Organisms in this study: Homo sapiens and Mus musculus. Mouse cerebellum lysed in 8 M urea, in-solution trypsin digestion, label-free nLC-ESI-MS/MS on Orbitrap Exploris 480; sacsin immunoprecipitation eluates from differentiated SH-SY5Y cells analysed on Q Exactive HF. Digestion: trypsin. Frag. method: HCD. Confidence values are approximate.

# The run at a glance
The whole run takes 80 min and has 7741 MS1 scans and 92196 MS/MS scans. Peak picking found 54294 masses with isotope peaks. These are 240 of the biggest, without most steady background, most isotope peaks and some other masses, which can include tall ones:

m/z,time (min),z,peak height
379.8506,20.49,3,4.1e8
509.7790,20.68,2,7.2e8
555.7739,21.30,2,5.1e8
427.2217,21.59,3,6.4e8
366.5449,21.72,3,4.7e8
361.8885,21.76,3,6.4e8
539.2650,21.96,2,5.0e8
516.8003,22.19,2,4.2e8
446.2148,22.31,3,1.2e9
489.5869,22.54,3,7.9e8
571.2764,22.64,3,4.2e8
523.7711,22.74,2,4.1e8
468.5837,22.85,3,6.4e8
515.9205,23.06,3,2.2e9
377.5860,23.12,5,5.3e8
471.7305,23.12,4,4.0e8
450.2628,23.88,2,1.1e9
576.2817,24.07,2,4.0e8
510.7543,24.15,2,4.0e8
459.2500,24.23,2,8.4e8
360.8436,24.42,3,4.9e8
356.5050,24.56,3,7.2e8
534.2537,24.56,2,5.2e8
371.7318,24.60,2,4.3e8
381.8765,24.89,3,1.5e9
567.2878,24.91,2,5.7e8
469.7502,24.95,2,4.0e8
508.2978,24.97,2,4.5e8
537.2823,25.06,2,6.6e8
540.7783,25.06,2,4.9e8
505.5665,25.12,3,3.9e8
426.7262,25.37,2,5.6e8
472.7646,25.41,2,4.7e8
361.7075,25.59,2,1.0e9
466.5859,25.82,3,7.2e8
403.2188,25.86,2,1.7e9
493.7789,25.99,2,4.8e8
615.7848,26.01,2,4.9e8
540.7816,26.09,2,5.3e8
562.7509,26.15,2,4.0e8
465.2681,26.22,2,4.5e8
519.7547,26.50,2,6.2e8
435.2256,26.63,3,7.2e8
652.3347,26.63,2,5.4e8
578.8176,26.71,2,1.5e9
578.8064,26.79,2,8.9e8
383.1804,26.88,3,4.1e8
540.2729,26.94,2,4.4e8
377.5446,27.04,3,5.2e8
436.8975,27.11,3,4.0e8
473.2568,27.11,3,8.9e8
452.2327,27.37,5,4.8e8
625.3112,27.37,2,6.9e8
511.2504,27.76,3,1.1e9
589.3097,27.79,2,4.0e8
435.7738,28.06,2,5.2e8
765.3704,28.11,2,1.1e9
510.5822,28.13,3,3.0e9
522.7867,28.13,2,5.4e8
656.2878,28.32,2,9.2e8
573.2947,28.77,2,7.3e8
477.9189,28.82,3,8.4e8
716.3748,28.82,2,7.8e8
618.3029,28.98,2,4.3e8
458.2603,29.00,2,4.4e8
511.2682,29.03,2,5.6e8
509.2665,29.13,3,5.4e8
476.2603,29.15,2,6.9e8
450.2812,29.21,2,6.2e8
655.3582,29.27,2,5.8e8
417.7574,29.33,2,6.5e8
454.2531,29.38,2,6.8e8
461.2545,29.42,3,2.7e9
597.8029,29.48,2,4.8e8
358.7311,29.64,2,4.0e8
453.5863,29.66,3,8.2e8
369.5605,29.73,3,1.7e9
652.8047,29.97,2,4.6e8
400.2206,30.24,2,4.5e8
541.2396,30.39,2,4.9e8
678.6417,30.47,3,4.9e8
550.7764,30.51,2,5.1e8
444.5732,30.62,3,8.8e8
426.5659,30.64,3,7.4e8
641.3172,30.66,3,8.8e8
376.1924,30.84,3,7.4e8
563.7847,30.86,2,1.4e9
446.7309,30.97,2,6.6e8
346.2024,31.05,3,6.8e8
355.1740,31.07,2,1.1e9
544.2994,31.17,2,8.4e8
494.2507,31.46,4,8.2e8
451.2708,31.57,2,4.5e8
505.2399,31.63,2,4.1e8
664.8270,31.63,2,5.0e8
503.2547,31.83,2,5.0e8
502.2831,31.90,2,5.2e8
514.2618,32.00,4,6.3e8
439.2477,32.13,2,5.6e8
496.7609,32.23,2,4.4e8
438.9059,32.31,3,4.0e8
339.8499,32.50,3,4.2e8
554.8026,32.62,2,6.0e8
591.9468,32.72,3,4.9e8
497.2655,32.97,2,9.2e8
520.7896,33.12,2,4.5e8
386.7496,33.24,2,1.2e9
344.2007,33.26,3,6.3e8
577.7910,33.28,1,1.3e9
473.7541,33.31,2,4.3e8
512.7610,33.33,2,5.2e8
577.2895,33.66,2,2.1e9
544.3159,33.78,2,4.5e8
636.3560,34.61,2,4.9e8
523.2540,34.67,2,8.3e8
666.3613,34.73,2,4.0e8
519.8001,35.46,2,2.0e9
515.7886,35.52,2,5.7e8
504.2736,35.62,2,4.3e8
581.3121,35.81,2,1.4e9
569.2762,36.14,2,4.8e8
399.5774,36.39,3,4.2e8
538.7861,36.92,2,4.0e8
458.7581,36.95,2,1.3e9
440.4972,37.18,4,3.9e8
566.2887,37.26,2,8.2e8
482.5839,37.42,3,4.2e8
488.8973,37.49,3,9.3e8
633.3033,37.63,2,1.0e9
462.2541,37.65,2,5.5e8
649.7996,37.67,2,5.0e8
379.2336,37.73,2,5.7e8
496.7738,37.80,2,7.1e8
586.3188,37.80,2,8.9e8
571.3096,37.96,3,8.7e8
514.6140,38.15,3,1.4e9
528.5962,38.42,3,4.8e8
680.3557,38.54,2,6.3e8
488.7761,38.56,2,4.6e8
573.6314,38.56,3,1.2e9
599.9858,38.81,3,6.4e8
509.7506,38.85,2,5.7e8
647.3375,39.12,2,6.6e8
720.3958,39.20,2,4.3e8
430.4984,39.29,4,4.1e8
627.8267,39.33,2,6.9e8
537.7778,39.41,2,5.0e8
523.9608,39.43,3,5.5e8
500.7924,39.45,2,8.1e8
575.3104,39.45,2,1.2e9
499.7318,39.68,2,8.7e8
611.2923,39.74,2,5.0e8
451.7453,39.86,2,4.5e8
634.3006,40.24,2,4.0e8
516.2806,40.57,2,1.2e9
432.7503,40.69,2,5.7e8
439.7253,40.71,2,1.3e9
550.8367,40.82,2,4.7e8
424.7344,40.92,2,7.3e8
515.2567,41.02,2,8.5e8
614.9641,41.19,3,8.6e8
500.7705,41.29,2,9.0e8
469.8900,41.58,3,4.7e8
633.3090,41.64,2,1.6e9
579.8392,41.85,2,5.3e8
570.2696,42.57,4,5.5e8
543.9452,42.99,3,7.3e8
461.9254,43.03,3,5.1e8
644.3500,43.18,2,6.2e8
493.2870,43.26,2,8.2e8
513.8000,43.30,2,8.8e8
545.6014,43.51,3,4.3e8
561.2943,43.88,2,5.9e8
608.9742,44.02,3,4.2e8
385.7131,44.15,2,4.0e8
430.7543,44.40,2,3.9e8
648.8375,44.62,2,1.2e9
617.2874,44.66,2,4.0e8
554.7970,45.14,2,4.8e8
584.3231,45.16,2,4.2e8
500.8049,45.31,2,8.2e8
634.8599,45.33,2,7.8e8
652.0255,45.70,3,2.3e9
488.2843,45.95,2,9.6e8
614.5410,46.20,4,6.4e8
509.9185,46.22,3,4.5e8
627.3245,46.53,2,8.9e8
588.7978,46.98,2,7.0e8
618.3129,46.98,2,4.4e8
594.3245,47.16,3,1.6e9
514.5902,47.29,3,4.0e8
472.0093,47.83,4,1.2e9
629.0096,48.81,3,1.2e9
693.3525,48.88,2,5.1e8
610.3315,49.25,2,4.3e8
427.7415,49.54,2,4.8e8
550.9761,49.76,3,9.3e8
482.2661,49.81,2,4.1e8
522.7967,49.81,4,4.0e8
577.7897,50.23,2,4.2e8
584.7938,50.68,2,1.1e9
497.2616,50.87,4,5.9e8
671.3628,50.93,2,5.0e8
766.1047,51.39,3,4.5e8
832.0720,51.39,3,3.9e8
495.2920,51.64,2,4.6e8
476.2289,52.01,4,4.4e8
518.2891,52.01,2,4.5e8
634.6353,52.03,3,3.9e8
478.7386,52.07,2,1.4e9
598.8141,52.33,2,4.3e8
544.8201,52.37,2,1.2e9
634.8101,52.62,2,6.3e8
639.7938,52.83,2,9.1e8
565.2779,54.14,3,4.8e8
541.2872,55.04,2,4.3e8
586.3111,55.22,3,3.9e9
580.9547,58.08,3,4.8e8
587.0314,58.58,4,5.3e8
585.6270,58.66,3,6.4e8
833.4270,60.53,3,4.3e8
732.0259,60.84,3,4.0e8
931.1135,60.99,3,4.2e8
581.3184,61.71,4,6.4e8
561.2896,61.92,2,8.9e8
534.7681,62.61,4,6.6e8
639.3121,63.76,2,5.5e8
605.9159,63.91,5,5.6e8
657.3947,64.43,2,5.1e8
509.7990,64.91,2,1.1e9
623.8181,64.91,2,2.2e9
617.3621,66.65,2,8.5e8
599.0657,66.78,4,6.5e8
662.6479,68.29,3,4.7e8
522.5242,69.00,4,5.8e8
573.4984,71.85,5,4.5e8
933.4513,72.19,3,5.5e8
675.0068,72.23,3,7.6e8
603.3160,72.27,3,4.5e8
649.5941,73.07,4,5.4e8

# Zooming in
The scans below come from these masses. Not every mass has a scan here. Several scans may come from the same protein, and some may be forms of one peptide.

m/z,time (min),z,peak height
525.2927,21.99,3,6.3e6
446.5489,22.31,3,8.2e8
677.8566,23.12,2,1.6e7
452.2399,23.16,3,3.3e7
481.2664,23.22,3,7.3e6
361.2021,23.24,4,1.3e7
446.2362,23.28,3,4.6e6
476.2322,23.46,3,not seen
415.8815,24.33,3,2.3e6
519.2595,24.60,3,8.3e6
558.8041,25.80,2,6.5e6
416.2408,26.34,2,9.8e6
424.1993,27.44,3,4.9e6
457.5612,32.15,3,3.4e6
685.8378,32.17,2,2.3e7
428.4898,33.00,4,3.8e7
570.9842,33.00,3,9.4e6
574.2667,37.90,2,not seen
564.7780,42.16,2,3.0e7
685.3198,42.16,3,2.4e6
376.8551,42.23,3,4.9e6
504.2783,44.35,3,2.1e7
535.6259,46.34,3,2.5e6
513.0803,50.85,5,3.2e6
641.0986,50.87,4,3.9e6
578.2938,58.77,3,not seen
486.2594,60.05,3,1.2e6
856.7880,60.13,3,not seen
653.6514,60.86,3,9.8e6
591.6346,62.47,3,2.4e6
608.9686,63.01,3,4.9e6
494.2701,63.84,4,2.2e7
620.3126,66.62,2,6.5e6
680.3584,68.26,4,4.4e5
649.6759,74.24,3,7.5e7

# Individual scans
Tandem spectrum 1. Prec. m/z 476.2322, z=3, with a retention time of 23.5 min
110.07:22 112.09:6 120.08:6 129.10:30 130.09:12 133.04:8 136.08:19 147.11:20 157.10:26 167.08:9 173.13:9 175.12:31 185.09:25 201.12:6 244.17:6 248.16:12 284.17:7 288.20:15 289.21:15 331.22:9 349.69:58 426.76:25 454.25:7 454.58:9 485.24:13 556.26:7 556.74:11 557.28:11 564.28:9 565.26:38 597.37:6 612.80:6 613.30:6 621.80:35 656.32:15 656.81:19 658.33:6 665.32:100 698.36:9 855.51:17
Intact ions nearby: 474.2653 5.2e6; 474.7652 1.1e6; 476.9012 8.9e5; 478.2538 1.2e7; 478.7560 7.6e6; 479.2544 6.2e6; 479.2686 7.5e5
Explained peaks:
m/z 110.07: Imm-H
m/z 112.09: Imm-R-NH3
m/z 133.04: Imm-C(cam)
m/z 157.10: a2
m/z 167.08: b2-H2O
m/z 173.13: int SL-CO
m/z 175.12: y1
m/z 185.09: b2
m/z 201.12: int SL
m/z 331.22: y2
m/z 349.69: y5++
m/z 485.24: y8++
m/z 556.26: y9-H2O++
m/z 565.26: y9++
m/z 612.80: y10-H2O++
m/z 613.30: y10-NH3++
m/z 621.80: y10++
m/z 656.32: y11-H2O++
m/z 656.81: y11-NH3++
m/z 665.32: y11++
m/z 698.36: y5
Matches:
1) PSLC(+57.02)GVDHTERR - very high
Protein: Protein kinase C gamma type (Prkcg, P63318)

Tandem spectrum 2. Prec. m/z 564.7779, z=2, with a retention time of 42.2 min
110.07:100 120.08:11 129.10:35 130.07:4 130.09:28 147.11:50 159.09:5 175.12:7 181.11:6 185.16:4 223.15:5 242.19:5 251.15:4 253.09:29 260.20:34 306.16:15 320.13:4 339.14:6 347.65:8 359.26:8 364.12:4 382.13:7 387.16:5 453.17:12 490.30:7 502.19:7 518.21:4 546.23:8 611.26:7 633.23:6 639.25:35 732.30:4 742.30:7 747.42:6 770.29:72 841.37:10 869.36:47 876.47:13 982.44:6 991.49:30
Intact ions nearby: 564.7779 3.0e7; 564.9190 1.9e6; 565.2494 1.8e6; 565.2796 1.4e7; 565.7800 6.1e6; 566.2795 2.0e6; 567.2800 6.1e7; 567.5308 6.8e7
Explained peaks:
m/z 110.07: Imm-H
m/z 129.10: y1-H2O
m/z 130.09: y1-NH3
m/z 147.11: y1
m/z 159.09: Imm-W
m/z 242.19: y2-H2O
m/z 253.09: b2
m/z 260.20: y2
m/z 320.13: b5++
m/z 359.26: y3
m/z 364.12: b3-H2O
m/z 382.13: b3
m/z 387.16: int EAW
m/z 453.17: b4
m/z 490.30: y4
m/z 502.19: int DEAW
m/z 518.21: int EAWM
m/z 611.26: a5
m/z 639.25: b5
m/z 742.30: a6
m/z 747.42: y6
m/z 770.29: b6
m/z 841.37: a7
m/z 869.36: b7
m/z 876.47: y7
m/z 982.44: b8
m/z 991.49: y8
Matches:
1) HDEAWMVLK - very high
Protein: Synaptic vesicle glycoprotein 2A (Sv2a, Q9JIS5)

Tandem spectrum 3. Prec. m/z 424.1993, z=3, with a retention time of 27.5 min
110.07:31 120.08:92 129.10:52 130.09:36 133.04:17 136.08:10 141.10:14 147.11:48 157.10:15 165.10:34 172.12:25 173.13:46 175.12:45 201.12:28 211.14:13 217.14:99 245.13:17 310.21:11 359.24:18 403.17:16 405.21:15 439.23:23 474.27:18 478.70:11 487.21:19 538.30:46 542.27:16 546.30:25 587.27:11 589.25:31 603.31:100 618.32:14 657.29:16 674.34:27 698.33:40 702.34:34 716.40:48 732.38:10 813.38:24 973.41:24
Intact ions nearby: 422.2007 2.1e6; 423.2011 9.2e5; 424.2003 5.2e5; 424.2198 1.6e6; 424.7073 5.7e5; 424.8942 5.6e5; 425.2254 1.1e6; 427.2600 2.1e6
Relative to scan 1, this peptide measures about 156.10 Da lighter. Shared peaks include that scan's y1. Moved by the same mass, divided by the ion's charge: that scan's y5 to 542.27 (y4 here), y9++ to 487.21 (y8++ here), y11++ to 587.27 (y10++ here).
Explained peaks:
m/z 110.07: Imm-H
m/z 133.04: Imm-C(cam)
m/z 157.10: a2
m/z 175.12: y1
m/z 405.21: y3
m/z 478.70: y8-NH3++
m/z 487.21: y8++
m/z 542.27: y4
m/z 587.27: y10++
m/z 657.29: y5
m/z 813.38: y7
m/z 973.41: y8
Matches:
1) PSLC(+57.02)GVDHTER - very high
Protein: Protein kinase C gamma type (Prkcg, P63318)

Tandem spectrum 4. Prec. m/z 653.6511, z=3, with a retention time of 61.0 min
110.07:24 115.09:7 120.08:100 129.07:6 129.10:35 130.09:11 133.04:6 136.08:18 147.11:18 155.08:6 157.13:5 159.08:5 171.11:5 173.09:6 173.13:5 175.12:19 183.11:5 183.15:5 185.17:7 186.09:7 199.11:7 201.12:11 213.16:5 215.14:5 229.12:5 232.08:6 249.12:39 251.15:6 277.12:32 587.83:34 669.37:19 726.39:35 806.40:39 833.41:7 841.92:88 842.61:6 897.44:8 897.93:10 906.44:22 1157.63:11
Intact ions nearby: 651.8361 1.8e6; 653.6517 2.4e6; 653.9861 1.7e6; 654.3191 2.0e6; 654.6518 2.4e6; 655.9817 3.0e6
Explained peaks:
m/z 120.08: Imm-F
m/z 133.04: Imm-C(cam)
m/z 136.08: Imm-Y
m/z 175.12: y1
m/z 232.08: int AC(+57.02)
m/z 249.12: a2
m/z 277.12: b2
m/z 587.83: y9++
m/z 669.37: y10++
m/z 726.39: y11++
m/z 806.40: y12++
m/z 833.41: y13-NH3++
m/z 841.92: y13++
m/z 897.44: y14-H2O++
m/z 897.93: y14-NH3++
m/z 906.44: y14++
m/z 1157.63: y9-NH3
Matches:
1) FEAC(+57.02)NYPLELYERVR - very high
Protein: Protein kinase C gamma type (Prkcg, P63318)

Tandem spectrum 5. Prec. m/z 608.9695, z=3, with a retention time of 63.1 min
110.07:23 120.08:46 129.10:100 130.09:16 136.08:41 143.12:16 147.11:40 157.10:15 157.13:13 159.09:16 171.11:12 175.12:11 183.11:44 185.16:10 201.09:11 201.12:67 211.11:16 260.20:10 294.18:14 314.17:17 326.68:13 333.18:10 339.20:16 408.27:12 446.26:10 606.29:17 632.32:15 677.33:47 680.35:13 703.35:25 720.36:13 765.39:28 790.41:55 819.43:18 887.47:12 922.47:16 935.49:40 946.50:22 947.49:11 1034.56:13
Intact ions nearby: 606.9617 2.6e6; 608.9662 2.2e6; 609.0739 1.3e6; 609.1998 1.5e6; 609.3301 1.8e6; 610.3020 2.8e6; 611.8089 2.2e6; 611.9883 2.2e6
Explained peaks:
m/z 120.08: Imm-F
m/z 136.08: Imm-Y
m/z 175.12: y1
m/z 703.35: y14-NH3++
Matches:
1) LQ(+0.98)C(+57.02)VFLDPASAGIGYGR - very low
2) AEMESHKRAHAGPGAFK as its M+1 isotope - very low
Protein: Rho GTPase-activating protein 35 (Arhgap35, Q91YM2), if the peptide is right

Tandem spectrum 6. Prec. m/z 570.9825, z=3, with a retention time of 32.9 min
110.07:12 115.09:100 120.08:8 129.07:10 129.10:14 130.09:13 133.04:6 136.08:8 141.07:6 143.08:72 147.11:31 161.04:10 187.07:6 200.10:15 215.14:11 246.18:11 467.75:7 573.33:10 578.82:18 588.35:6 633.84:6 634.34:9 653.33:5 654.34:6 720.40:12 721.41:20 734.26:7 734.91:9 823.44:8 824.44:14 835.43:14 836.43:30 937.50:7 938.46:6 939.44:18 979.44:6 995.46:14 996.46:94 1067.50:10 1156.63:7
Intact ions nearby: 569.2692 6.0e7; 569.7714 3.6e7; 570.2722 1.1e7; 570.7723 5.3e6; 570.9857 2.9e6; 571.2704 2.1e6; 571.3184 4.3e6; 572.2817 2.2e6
Explained peaks:
m/z 129.10: y1-H2O
m/z 130.09: y1-NH3
m/z 147.11: y1
m/z 215.14: a2
m/z 578.82: y10++
m/z 588.35: y5
m/z 633.84: y11-H2O++
m/z 634.34: y11-NH3++
m/z 734.91: y13++
m/z 1156.63: y10
Matches:
1) ELALQPKDDIVDRAK - high
Protein: Glycine--tRNA ligase (Gars1, Q9CZD3)

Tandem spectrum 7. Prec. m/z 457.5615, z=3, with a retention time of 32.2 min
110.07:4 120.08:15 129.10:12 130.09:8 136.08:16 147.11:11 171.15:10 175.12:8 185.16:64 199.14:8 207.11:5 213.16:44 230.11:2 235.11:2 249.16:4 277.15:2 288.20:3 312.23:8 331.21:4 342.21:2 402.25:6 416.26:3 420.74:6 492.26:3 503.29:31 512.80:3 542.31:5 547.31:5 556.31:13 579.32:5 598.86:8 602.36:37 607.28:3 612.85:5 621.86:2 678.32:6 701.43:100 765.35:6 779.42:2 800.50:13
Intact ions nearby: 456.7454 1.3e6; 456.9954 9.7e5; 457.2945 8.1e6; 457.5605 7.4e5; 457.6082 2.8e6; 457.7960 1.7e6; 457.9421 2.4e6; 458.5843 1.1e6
Explained peaks:
m/z 136.08: Imm-Y
m/z 175.12: y1
m/z 249.16: a2
m/z 277.15: b2
m/z 288.20: y2
m/z 416.26: y3
m/z 579.32: y4
Matches:
1) YITQNGDYQLR - high
Protein: AP-1 complex subunit mu-1 (Ap1m1, P35585)

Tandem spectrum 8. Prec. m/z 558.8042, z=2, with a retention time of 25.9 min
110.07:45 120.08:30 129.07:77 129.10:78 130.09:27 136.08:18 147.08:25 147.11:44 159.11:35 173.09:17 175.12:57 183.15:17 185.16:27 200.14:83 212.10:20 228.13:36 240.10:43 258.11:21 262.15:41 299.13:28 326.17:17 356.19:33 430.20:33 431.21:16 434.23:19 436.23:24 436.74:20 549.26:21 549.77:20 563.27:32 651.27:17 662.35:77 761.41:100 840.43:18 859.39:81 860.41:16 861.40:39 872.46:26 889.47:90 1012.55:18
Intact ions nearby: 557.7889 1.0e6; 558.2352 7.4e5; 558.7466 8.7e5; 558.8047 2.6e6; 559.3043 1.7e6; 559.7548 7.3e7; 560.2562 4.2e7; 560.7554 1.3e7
Explained peaks:
m/z 175.12: y1
m/z 200.14: a2
m/z 228.13: b2
m/z 356.19: b3
m/z 434.23: y4
m/z 563.27: y5
m/z 662.35: y6
m/z 761.41: y7
m/z 889.47: y8
Matches:
1) NLQVVETSAR - very high
Protein: Rho GTPase-activating protein 35 (Arhgap35, Q91YM2)

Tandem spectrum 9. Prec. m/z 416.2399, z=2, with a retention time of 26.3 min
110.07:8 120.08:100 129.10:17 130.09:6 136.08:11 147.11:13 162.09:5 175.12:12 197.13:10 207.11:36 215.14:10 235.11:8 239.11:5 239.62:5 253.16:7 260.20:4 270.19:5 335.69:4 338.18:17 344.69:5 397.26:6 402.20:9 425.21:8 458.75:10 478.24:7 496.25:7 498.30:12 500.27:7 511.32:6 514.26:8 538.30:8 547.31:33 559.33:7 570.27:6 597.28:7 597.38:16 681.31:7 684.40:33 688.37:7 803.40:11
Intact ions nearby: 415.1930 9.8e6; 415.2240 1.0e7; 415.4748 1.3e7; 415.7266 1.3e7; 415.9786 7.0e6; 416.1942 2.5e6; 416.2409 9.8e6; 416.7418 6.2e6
Explained peaks:
m/z 110.07: Imm-H
m/z 120.08: Imm-F
m/z 129.10: y1-H2O
m/z 130.09: y1-NH3
m/z 147.11: y1
m/z 207.11: a2
m/z 235.11: b2
m/z 239.11: int TH
m/z 260.20: y2
m/z 338.18: int VTH
m/z 397.26: y3
m/z 425.21: int SVTH
m/z 498.30: y4
m/z 597.38: y5
m/z 684.40: y6
Matches:
1) FSVTHIK - very high
Protein: Synaptic vesicle glycoprotein 2A (Sv2a, Q9JIS5)

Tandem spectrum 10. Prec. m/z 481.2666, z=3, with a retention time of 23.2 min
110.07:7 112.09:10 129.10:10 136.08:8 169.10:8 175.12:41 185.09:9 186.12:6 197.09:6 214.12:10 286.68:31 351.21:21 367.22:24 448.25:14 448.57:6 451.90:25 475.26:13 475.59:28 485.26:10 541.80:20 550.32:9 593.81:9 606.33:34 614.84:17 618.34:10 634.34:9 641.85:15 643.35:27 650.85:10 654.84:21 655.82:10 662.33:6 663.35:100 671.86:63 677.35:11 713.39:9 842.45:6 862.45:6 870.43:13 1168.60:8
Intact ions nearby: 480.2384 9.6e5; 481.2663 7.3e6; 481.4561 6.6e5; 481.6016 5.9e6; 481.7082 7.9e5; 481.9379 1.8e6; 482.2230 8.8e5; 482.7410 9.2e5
Explained peaks:
m/z 112.09: Imm-R-NH3
m/z 175.12: y1
m/z 186.12: a2
m/z 197.09: b2-NH3
m/z 214.12: b2
m/z 286.68: y4++
m/z 351.21: y5++
m/z 367.22: y8+++
m/z 448.25: y10+++
m/z 475.26: precursor-H2O+++
m/z 475.59: precursor-NH3+++
m/z 485.26: y7-NH3++
m/z 541.80: y8-NH3++
m/z 550.32: y8++
m/z 606.33: y9-NH3++
m/z 614.84: y9++
m/z 634.34: b10++
m/z 663.35: y10-NH3++
m/z 671.86: y10++
m/z 870.43: b7
Matches:
1) VNELREELQRR - very high
Protein: Heterogeneous nuclear ribonucleoprotein U-like protein 1 (Hnrnpul1, Q8VDM6)

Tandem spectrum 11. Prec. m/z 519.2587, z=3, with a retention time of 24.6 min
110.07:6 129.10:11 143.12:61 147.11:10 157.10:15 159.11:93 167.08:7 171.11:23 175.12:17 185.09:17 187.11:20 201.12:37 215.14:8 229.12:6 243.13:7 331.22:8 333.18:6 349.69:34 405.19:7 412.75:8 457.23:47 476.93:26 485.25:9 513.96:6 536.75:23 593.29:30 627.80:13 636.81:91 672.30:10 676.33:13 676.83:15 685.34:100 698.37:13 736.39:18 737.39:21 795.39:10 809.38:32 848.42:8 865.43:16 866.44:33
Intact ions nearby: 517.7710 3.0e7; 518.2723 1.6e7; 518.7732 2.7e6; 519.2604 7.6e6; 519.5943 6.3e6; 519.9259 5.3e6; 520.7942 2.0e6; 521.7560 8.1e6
Against scan 1, the neutral mass is about 129.08 Da heavier. Recurring here: scan 1's y1, y2, y5, y5++ and y8++.
Explained peaks:
m/z 110.07: Imm-H
m/z 129.10: int GV-CO
m/z 157.10: int GV
m/z 159.11: a2
m/z 167.08: int PS-H2O
m/z 175.12: y1
m/z 185.09: int PS
m/z 187.11: b2
m/z 201.12: int SL
m/z 331.22: y2
m/z 349.69: y5++
m/z 457.23: y12+++
m/z 485.25: y8++
m/z 536.75: y9++
m/z 593.29: y10++
m/z 627.80: y11-H2O++
m/z 636.81: y11++
m/z 676.33: y12-H2O++
m/z 676.83: y12-NH3++
m/z 685.34: y12++
m/z 698.37: y5
m/z 795.39: y6-H2O
Matches:
1) SVPSLCGVDHTERR - very high
Protein: Protein kinase C gamma type (Prkcg, P63318)

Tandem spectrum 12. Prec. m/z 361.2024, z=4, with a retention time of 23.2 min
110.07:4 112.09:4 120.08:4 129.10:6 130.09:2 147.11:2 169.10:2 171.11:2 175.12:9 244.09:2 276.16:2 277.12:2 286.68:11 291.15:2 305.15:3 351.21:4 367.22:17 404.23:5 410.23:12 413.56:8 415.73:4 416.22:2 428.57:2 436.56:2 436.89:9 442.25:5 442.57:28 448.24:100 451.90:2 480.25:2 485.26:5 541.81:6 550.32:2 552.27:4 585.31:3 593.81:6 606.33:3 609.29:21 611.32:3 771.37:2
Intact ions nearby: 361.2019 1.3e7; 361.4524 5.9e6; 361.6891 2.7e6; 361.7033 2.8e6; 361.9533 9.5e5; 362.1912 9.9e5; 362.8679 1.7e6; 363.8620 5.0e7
Same neutral mass as scan 10, at another charge and at about the same time. Recurring here: scan 10's y1, y4++, y5++, y8++, y8+++ and y10+++.
Explained peaks:
m/z 112.09: Imm-R-NH3
m/z 175.12: y1
m/z 244.09: int NE
m/z 286.68: y4++
m/z 351.21: y5++
m/z 367.22: y8+++
m/z 410.23: y9+++
m/z 415.73: y6++
m/z 448.24: y10+++
m/z 485.26: y7-NH3++
m/z 541.81: y8-NH3++
m/z 550.32: y8++
m/z 606.33: y9-NH3++
Matches:
1) VNELREELQRR - very high
Protein: Heterogeneous nuclear ribonucleoprotein U-like protein 1 (Hnrnpul1, Q8VDM6)

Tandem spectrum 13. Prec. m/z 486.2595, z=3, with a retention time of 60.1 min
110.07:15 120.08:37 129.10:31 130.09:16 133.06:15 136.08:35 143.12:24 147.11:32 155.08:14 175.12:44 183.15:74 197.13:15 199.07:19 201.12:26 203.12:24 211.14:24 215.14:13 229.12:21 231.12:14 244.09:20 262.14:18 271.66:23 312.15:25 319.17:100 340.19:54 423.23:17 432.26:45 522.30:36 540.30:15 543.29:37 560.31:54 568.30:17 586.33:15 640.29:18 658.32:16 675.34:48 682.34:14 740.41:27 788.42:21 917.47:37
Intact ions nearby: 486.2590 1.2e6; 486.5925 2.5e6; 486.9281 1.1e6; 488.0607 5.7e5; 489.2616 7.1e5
Explained peaks:
m/z 175.12: y1
m/z 183.15: int LP-CO
m/z 199.07: b2-H2O
m/z 201.12: int SL
m/z 211.14: int LP
m/z 229.12: int LD
m/z 244.09: int DQ
m/z 271.66: y5-H2O++
m/z 312.15: b3-H2O
m/z 319.17: y3
m/z 340.19: int PIE
m/z 432.26: y4
m/z 522.30: b5-H2O
m/z 540.30: b5
m/z 543.29: y5-NH3
m/z 560.31: y5
m/z 568.30: int PIELD
m/z 658.32: y6-NH3
m/z 675.34: y6
m/z 788.42: y7
m/z 917.47: y8
Matches:
1) ESLPIELDQLSGR - very high
Protein: Oxidation resistance protein 1 (Oxr1, Q4KMM3)

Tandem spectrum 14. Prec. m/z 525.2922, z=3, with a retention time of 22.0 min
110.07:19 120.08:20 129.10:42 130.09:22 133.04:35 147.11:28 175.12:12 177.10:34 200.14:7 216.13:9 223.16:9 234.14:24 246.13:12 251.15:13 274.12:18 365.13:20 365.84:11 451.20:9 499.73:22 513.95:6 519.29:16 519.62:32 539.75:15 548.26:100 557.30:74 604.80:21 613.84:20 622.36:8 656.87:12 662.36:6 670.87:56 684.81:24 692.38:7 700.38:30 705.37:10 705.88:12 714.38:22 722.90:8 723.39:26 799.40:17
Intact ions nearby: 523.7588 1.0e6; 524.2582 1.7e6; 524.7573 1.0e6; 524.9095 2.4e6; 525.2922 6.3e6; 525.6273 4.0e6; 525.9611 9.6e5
Explained peaks:
m/z 129.10: y1-H2O
m/z 130.09: y1-NH3
m/z 147.11: y1
m/z 216.13: y2-H2O
m/z 234.14: y2
m/z 519.29: precursor-H2O+++
m/z 519.62: precursor-NH3+++
m/z 557.30: b9++
m/z 613.84: b10++
m/z 662.36: b11-NH3++
m/z 670.87: b11++
m/z 700.38: y12-H2O++
m/z 705.88: b12-NH3++
m/z 714.38: b12++
Matches:
1) RLQITTREDINSK - high
Protein: Oxidation resistance protein 1 (Oxr1, Q4KMM3)

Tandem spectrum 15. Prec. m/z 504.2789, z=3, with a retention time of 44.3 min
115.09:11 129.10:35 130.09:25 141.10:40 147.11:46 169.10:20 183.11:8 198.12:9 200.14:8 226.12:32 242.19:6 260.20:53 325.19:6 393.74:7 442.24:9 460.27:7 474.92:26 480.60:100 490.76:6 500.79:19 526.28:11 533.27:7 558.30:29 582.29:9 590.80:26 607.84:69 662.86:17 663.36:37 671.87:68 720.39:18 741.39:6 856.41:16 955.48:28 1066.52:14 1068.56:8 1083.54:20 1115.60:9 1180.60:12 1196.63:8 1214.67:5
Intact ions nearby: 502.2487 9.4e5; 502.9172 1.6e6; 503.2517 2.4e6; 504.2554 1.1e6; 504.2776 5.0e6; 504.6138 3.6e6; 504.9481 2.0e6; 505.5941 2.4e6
Explained peaks:
m/z 129.10: y1-H2O
m/z 130.09: y1-NH3
m/z 141.10: a2
m/z 147.11: y1
m/z 169.10: b2
m/z 198.12: int PQ-CO
m/z 226.12: int PQ
m/z 242.19: y2-H2O
m/z 260.20: y2
m/z 325.19: int PQV
m/z 393.74: y7++
m/z 460.27: y4
m/z 480.60: y13+++
m/z 500.79: y9++
m/z 526.28: b10++
m/z 558.30: y10++
m/z 607.84: y11++
m/z 662.86: y12-H2O++
m/z 663.36: y12-NH3++
m/z 671.87: y12++
m/z 720.39: y13++
m/z 1115.60: y10
m/z 1214.67: y11
Matches:
1) APQVDVDRAVAELK - very high
Protein: Glycine--tRNA ligase (Gars1, Q9CZD3)

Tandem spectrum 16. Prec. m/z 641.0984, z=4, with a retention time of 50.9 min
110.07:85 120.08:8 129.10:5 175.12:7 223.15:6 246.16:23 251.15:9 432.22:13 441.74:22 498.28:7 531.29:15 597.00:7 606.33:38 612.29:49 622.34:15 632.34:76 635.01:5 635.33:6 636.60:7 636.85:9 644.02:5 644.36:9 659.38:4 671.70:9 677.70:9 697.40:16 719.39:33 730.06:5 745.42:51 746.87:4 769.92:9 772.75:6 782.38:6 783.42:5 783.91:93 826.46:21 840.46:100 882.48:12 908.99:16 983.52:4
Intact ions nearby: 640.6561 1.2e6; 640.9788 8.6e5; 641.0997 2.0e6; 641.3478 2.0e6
Explained peaks:
m/z 110.07: Imm-H
m/z 175.12: y1
m/z 223.15: int IH-CO
m/z 246.16: y2
m/z 251.15: int IH
m/z 432.22: y4
m/z 441.74: y8++
m/z 498.28: y9++
m/z 531.29: y5
m/z 606.33: b16+++
m/z 622.34: y17+++
m/z 632.34: y6
m/z 636.60: precursor-H2O++++
m/z 636.85: precursor-NH3++++
m/z 644.02: b17+++
m/z 644.36: b17+++ isotope
m/z 677.70: b18+++
m/z 697.40: b6
m/z 719.39: b13++
m/z 745.42: y7
m/z 772.75: b21+++
m/z 783.42: y21+++
m/z 783.91: b14++
m/z 840.46: b15++
m/z 882.48: y8
m/z 908.99: b16++
Matches:
1) GRLQLEIRAPTSDEIHITVGEAR - very high
Protein: Protein kinase C gamma type (Prkcg, P63318)

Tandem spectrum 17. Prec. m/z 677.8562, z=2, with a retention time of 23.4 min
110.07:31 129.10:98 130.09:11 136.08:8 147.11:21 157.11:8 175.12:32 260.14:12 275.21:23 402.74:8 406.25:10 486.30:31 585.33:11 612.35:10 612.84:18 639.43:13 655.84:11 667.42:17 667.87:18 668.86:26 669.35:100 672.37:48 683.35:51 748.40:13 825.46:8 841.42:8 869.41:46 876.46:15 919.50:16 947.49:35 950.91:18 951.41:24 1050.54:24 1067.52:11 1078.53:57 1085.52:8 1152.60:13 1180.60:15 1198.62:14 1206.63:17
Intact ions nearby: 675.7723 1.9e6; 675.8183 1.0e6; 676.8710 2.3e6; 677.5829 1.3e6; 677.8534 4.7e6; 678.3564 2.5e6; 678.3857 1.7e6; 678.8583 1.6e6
Explained peaks:
m/z 157.11: y1-H2O
m/z 175.12: y1
m/z 486.30: y4
m/z 668.86: precursor-H2O++
m/z 669.35: precursor-NH3++
m/z 672.37: y6
m/z 683.35: b7
m/z 841.42: a9
m/z 869.41: b9
m/z 1067.52: b11
m/z 1085.52: y11
m/z 1152.60: a12
m/z 1180.60: b12
m/z 1198.62: y12
Matches:
1) RLGSGPDGEPTIR - very high
Protein: Protein kinase C gamma type (Prkcg, P63318)

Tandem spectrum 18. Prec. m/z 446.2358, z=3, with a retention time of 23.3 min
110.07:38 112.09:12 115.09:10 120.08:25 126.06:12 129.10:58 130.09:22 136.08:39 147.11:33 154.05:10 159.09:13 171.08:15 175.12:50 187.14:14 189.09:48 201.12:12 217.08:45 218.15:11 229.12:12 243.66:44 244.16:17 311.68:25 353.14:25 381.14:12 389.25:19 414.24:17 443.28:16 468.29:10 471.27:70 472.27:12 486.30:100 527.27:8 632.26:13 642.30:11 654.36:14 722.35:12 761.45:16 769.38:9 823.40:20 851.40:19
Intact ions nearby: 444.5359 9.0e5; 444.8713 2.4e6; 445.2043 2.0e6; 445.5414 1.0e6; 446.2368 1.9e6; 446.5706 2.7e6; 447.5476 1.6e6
Relative to scan 17, this peptide measures about 18.01 Da lighter. Shared peaks include scan 17's y1 and y4. Moved by the same mass: that scan's b9 to 851.40, y6 to 654.36.
Explained peaks:
m/z 112.09: Imm-R-NH3
m/z 175.12: y1
m/z 243.66: y4++
m/z 381.14: int PDGE(-18.01)
m/z 389.25: y3
m/z 414.24: b4
m/z 468.29: y4-H2O
m/z 471.27: b5
m/z 486.30: y4
m/z 654.36: y6
m/z 722.35: b8-H2O
m/z 769.38: y7
m/z 823.40: a9
m/z 851.40: b9
Matches:
1) RLGSGPDGE(-18.01)PTIR - low
2) RLGSGPD(-18.01)GEPTIR - very low
The fragments leave the site open.
Protein: Protein kinase C gamma type (Prkcg, P63318), if the peptide is right

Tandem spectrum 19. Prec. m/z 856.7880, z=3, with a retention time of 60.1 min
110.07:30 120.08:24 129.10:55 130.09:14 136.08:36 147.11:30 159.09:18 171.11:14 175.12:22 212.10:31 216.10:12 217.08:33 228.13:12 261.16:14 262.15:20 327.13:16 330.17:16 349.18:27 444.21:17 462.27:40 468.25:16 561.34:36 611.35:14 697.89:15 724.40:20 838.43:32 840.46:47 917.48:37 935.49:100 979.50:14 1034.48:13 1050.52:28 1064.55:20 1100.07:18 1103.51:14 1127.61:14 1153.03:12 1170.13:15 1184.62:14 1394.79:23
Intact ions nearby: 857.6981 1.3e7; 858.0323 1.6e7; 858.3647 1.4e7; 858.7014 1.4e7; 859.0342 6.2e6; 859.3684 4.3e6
Explained peaks:
m/z 129.10: y1-H2O
m/z 130.09: y1-NH3
m/z 136.08: Imm-Y
m/z 147.11: y1
m/z 171.11: b2
m/z 611.35: b8
m/z 697.89: y12++
m/z 840.46: y15++
m/z 917.48: y7
m/z 979.50: y17++
m/z 1064.55: y19++
m/z 1100.07: y20++
m/z 1127.61: y9
m/z 1184.62: y10
m/z 1394.79: y12
Matches:
1) LGAGAAGLYDPSTPLGPLPYPERQK - high
Protein: SH3 and multiple ankyrin repeat domains protein 3 (Shank3, Q4ACU6)

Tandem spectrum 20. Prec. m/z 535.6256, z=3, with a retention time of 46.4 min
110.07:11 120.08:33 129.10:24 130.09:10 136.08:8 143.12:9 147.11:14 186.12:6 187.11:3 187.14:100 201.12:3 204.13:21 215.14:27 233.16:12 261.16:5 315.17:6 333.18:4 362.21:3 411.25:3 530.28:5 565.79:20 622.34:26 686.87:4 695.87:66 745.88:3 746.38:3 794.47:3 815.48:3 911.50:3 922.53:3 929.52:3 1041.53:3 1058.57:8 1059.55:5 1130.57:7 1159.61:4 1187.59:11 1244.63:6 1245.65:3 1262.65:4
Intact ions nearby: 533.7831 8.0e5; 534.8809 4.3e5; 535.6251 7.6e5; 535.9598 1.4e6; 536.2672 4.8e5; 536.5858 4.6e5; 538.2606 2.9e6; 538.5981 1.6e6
Explained peaks:
m/z 120.08: Imm-F
m/z 129.10: y1-H2O
m/z 130.09: y1-NH3
m/z 147.11: y1
m/z 186.12: y2-H2O
m/z 187.11: y2-NH3
m/z 187.14: a2
m/z 204.13: y2
m/z 215.14: b2
m/z 233.16: int LF-CO
m/z 261.16: int LF
m/z 315.17: y3-H2O
m/z 333.18: y3
m/z 362.21: b3
m/z 530.28: y9++
m/z 565.79: y10++
m/z 622.34: y11++
m/z 686.87: y12-H2O++
m/z 695.87: y12++
m/z 1041.53: y9-H2O
m/z 1059.55: y9
m/z 1130.57: y10
Matches:
1) TLFLAVRVENEEGK - very high
Protein: Activator of 90 kDa heat shock protein ATPase homolog 1 (Ahsa1, Q8BK64)

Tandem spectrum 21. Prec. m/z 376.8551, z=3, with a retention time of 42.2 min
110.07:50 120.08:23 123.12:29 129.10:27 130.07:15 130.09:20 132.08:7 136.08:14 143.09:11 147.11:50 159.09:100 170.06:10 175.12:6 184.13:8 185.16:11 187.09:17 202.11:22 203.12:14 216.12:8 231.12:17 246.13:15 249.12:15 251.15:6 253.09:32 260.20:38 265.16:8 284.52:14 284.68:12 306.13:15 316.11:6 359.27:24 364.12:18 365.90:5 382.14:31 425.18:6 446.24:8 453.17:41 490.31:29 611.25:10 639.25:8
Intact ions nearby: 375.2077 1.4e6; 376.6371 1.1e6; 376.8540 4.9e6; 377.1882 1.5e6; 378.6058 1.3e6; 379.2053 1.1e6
The same neutral mass as scan 2, at another charge and at about the same time. Recurring here: scan 2's b2, b3, b4, b5, y1, y2, y3 and y4.
Explained peaks:
m/z 110.07: Imm-H
m/z 129.10: y1-H2O
m/z 130.09: y1-NH3
m/z 147.11: y1
m/z 159.09: Imm-W
m/z 203.12: int MV-CO
m/z 231.12: int MV
m/z 253.09: b2
m/z 260.20: y2
m/z 316.11: int DEA
m/z 359.27: y3
m/z 364.12: b3-H2O
m/z 382.14: b3
m/z 425.18: a4
m/z 453.17: b4
m/z 490.31: y4
m/z 611.25: a5
m/z 639.25: b5
Matches:
1) HDEAWMVLK - very high
Protein: Synaptic vesicle glycoprotein 2A (Sv2a, Q9JIS5)

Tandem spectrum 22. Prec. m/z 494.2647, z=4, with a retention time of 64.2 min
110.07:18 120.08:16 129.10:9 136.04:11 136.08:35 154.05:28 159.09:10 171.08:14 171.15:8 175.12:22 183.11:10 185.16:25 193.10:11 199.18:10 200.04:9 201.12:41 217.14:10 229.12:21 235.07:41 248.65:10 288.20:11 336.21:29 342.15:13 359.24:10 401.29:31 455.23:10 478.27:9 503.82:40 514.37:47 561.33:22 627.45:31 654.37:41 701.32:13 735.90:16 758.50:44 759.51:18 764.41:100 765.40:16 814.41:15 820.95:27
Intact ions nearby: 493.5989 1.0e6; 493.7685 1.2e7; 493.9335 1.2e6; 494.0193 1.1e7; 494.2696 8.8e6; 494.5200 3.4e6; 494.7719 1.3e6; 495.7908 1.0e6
Explained peaks:
m/z 110.07: Imm-H
m/z 136.08: Imm-Y
m/z 159.09: Imm-W
m/z 171.08: b2-CH4SO
m/z 175.12: y1
m/z 235.07: b2
m/z 248.65: y4++
m/z 288.20: y2
m/z 336.21: y9+++
m/z 359.24: y3
m/z 478.27: precursor-CH4SO++++
m/z 503.82: y9++
m/z 561.33: y10++
m/z 654.37: y11++
m/z 735.90: y12++
m/z 764.41: y13++
m/z 820.95: y14++
Matches:
1) SM(+15.99)VLGYWDIRGLAHAIR - very high
Protein: Glutathione S-transferase Mu 5 (Gstm5, P48774) (or a close relative)
Apparently also in the isolation window: EVMLILIR/2 at m/z 493.81, with b2 229.12, y3 401.29, y4 514.37, y5 627.45, y6 758.50

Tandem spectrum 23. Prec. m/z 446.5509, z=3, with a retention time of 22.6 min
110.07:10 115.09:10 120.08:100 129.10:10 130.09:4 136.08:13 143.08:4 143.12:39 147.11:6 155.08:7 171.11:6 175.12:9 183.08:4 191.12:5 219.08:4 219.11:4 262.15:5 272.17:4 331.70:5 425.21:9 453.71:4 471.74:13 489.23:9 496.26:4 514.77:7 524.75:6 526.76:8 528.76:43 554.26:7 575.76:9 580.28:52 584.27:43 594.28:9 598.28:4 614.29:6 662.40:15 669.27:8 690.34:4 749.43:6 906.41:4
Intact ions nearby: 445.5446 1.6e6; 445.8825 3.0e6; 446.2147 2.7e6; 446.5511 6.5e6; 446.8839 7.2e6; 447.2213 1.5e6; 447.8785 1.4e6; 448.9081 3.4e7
Explained peaks:
m/z 136.08: Imm-Y
m/z 143.12: a2
m/z 171.11: b2
m/z 175.12: y1
m/z 262.15: y2
m/z 425.21: y3
m/z 526.76: y8++
m/z 554.26: y4
m/z 575.76: y9-NH3++
m/z 584.27: y9++
Matches:
1) GLDRVQDEYSR - very high
Protein: Synaptic vesicle glycoprotein 2A (Sv2a, Q9JIS5)

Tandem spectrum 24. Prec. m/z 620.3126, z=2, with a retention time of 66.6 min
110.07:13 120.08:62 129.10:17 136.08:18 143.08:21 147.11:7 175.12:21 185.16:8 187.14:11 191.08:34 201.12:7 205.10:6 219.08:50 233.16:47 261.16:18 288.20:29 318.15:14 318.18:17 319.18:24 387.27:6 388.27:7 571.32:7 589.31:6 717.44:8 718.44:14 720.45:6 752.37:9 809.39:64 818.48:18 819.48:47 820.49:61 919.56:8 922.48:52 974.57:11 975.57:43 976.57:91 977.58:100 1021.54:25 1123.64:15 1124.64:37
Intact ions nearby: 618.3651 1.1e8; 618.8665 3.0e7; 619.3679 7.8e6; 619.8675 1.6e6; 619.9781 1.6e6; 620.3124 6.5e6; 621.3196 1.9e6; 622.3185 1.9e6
Explained peaks:
m/z 136.08: Imm-Y
m/z 175.12: y1
m/z 191.08: a2
m/z 219.08: b2
m/z 288.20: y2
m/z 318.15: b3
m/z 589.31: y4
m/z 752.37: y5
m/z 809.39: y6
m/z 922.48: y7
m/z 1021.54: y8
Matches:
1) SMVLGYWDIR - very high
Protein: Glutathione S-transferase Mu 5 (Gstm5, P48774) (or a close relative)

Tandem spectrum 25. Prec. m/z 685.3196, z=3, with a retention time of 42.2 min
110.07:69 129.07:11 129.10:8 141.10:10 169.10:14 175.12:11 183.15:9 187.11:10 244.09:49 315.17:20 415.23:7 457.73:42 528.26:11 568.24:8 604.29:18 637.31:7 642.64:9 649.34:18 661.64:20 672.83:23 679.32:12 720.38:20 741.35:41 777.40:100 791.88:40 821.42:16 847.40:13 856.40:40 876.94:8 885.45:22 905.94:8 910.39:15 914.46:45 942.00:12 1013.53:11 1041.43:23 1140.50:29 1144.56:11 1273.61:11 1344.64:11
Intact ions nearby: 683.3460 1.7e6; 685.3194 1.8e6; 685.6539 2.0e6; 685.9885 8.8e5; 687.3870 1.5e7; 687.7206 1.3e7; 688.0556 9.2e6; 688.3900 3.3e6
Explained peaks:
m/z 110.07: Imm-H
m/z 129.07: b2
m/z 175.12: y1
m/z 244.09: b3
m/z 457.73: y8++
m/z 604.29: y16+++
m/z 637.31: y11++
m/z 642.64: y17+++
m/z 649.34: y5
m/z 661.64: y18+++
m/z 672.83: y12++
m/z 679.32: precursor-H2O+++
m/z 720.38: y6
m/z 741.35: y13++
m/z 777.40: y7
m/z 791.88: y14++
m/z 847.40: y15-H2O++
m/z 856.40: y15++
m/z 905.94: y16++
m/z 910.39: b9
m/z 914.46: y8
m/z 1013.53: y9
m/z 1041.43: b10
m/z 1140.50: b11
m/z 1144.56: y10
m/z 1273.61: y11
m/z 1344.64: y12
Matches:
1) AGDVETHAEMVHGAFQAQR - very high
Protein: Adenylyl cyclase-associated protein 2 (Cap2, Q9CYT6)

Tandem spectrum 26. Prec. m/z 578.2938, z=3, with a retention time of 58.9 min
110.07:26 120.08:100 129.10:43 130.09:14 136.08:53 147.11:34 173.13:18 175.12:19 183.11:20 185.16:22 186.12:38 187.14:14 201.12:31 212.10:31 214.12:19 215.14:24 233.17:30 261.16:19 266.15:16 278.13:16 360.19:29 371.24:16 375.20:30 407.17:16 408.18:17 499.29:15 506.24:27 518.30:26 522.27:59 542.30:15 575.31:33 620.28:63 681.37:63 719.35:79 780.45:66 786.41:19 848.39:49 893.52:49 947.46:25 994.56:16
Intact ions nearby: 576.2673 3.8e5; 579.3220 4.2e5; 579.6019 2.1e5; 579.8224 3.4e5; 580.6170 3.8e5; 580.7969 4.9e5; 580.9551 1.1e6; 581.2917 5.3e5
Explained peaks: none made
Matches: no reliable match

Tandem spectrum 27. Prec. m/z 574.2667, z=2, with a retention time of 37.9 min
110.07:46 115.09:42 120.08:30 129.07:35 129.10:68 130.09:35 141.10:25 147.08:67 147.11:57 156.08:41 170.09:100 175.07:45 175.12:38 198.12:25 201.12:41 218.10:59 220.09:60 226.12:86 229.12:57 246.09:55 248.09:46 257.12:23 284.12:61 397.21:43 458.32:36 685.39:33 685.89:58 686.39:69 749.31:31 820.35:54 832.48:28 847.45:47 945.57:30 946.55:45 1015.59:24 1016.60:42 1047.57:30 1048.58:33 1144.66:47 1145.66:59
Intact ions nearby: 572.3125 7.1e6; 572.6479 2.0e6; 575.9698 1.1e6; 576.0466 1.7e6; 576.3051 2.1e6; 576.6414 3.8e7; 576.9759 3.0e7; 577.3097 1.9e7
Explained peaks:
m/z 110.07: Imm-H
m/z 120.08: Imm-F
m/z 156.08: y1
m/z 201.12: a2
m/z 229.12: b2
m/z 257.12: y2
m/z 749.31: y6
m/z 820.35: y7
Matches:
1) LDVAESEFTH - very high
Protein: Phosphatidylinositol 4-phosphate 5-kinase type-1 alpha (Pip5k1a, P70182)

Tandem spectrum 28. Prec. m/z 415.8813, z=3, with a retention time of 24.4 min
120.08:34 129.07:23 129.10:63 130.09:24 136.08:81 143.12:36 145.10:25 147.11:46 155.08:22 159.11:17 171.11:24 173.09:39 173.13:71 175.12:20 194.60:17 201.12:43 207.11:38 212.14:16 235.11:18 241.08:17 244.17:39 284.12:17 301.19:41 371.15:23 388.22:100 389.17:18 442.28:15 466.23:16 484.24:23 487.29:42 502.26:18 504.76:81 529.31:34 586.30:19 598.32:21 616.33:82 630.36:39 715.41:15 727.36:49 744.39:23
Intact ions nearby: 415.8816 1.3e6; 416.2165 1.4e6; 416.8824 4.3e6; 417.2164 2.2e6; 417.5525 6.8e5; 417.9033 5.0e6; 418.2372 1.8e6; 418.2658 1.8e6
Explained peaks:
m/z 129.10: y1-H2O
m/z 130.09: y1-NH3
m/z 145.10: a2
m/z 147.11: y1
m/z 155.08: b2-H2O
m/z 173.09: b2
m/z 173.13: int SL-CO
m/z 201.12: int SL
m/z 244.17: y2
m/z 284.12: b3-H2O
m/z 301.19: y3
m/z 388.22: y4
m/z 389.17: b4
m/z 484.24: b5-H2O
m/z 487.29: y5
m/z 598.32: y6-H2O
m/z 616.33: y6
m/z 727.36: y7-NH3
m/z 744.39: y7
Matches:
1) ATESLQEVSGPK - very high
Protein: Oxidation resistance protein 1 (Oxr1, Q4KMM3)

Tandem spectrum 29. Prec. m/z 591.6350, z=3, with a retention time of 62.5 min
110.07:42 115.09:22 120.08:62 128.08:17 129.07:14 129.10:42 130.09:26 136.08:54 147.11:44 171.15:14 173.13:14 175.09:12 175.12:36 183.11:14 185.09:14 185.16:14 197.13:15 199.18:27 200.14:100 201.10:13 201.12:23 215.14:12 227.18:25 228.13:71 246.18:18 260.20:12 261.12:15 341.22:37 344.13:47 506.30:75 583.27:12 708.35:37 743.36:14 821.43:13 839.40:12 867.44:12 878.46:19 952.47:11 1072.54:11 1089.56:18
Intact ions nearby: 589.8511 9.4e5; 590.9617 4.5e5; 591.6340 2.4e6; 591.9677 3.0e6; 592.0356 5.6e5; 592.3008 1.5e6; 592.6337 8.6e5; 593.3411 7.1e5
Explained peaks:
m/z 129.10: y1-H2O
m/z 130.09: y1-NH3
m/z 136.08: Imm-Y
m/z 147.11: y1
m/z 173.13: int LS-CO
m/z 183.11: int LS-H2O
m/z 199.18: int LI-CO
m/z 200.14: a2
m/z 201.12: int LS
m/z 227.18: int LI
m/z 228.13: b2
m/z 246.18: y2
m/z 261.12: int PY
m/z 341.22: b3
m/z 344.13: int PMD
m/z 506.30: y4
m/z 878.46: y8
m/z 1072.54: y10-NH3
m/z 1089.56: y10
Matches:
1) NLIPMDPNGLSDPYVK - very high
Protein: Protein kinase C gamma type (Prkcg, P63318) (or a close relative)

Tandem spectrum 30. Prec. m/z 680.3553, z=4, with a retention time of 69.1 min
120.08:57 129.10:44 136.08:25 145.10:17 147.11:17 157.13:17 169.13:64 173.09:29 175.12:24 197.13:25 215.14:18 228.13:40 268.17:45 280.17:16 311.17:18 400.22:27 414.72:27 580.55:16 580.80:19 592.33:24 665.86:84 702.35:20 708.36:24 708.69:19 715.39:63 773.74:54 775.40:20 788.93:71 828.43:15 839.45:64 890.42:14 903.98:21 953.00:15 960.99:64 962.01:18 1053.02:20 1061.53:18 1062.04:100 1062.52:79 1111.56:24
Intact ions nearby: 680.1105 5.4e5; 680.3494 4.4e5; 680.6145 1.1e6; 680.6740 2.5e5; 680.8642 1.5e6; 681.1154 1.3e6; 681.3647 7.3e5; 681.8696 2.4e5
Explained peaks:
m/z 120.08: Imm-F
m/z 145.10: a2
m/z 169.13: int PV-CO
m/z 173.09: b2
m/z 175.12: y1
m/z 197.13: int PV
m/z 215.14: int TL
m/z 228.13: int LN
m/z 268.17: b3-H2O
m/z 280.17: y4++
m/z 311.17: int NPV
m/z 400.22: b4
m/z 414.72: y7++
m/z 592.33: y10++
m/z 665.86: y11++
m/z 708.36: y17+++
m/z 715.39: y12++
m/z 773.74: y19+++
m/z 788.93: y13++
m/z 828.43: y7
m/z 839.45: y14++
m/z 903.98: y15++
m/z 960.99: y16++
m/z 1053.02: y17-H2O++
m/z 1062.04: y17++
m/z 1111.56: y18++
Matches:
1) ATLNPVW(+15.99)NETFVFNLKPGDVERR - high
Protein: Protein kinase C gamma type (Prkcg, P63318)

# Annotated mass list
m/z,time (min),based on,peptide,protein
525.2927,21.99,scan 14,RLQITTREDINSK,Oxr1
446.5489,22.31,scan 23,GLDRVQDEYSR,Sv2a
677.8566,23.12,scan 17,RLGSGPDGEPTIR,Prkcg
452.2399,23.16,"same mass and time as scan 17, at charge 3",RLGSGPDGEPTIR,Prkcg
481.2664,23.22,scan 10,VNELREELQRR,Hnrnpul1
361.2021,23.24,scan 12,VNELREELQRR,Hnrnpul1
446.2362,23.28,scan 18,RLGSGPDGE(-18.01)PTIR (uncertain),"Prkcg, if the peptide is right"
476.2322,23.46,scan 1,PSLC(+57.02)GVDHTERR,Prkcg
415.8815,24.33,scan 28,ATESLQEVSGPK,Oxr1
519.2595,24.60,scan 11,SVPSLCGVDHTERR,Prkcg
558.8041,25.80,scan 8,NLQVVETSAR,Arhgap35
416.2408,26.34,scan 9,FSVTHIK,Sv2a
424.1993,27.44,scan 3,PSLC(+57.02)GVDHTER,Prkcg
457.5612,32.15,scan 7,YITQNGDYQLR,Ap1m1
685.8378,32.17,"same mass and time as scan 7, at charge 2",YITQNGDYQLR,Ap1m1
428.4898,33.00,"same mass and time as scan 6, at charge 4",ELALQPKDDIVDRAK,Gars1
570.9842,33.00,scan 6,ELALQPKDDIVDRAK,Gars1
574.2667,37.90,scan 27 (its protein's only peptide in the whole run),LDVAESEFTH,Pip5k1a (rests on one peptide)
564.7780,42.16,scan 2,HDEAWMVLK,Sv2a
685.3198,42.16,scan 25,AGDVETHAEMVHGAFQAQR,Cap2
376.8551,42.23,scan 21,HDEAWMVLK,Sv2a
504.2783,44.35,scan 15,APQVDVDRAVAELK,Gars1
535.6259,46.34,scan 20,TLFLAVRVENEEGK,Ahsa1
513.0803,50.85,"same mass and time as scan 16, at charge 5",GRLQLEIRAPTSDEIHITVGEAR,Prkcg
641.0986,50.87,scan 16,GRLQLEIRAPTSDEIHITVGEAR,Prkcg
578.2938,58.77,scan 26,unknown,-
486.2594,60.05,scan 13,ESLPIELDQLSGR,Oxr1
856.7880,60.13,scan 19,LGAGAAGLYDPSTPLGPLPYPERQK,Shank3
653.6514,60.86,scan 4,FEAC(+57.02)NYPLELYERVR,Prkcg
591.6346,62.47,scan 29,NLIPMDPNGLSDPYVK,Prkcg (or a close relative)
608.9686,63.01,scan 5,LQ(+0.98)C(+57.02)VFLDPASAGIGYGR (only a guess),"Arhgap35, if the peptide is right"
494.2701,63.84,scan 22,SM(+15.99)VLGYWDIRGLAHAIR,Gstm5 (or a close relative)
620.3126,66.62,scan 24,SMVLGYWDIR,Gstm5 (or a close relative)
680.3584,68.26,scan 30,ATLNPVW(+15.99)NETFVFNLKPGDVERR,Prkcg
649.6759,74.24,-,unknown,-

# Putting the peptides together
- Scans 1, 3, 4, 11, 16, 17, 29 and 30: 8 peptides of Protein kinase C gamma type (Prkcg, P63318). These scans cover residues 145-197, 217-239, 302-316 and 597-609 of its 697 residues. 1 of the peptides could also come from a close relative. Scan 18 may belong here too.
- Scans 2, 9, 21 and 23: 3 peptides of Synaptic vesicle glycoprotein 2A (Sv2a, Q9JIS5). These scans cover residues 33-43, 367-375 and 392-398 of its 742 residues.
- Scans 6 and 15: 2 peptides of Glycine--tRNA ligase (Gars1, Q9CZD3). These scans cover residues 76-89 and 99-113 of its 729 residues.
- Scans 13, 14 and 28: 3 peptides of Oxidation resistance protein 1 (Oxr1, Q4KMM3). These scans cover residues 284-296, 420-431 and 670-682 of its 866 residues.
- Scans 22 and 24: 2 peptides of Glutathione S-transferase Mu 5 (Gstm5, P48774). These scans cover residues 5-21 of its 224 residues. Each could also come from a close relative.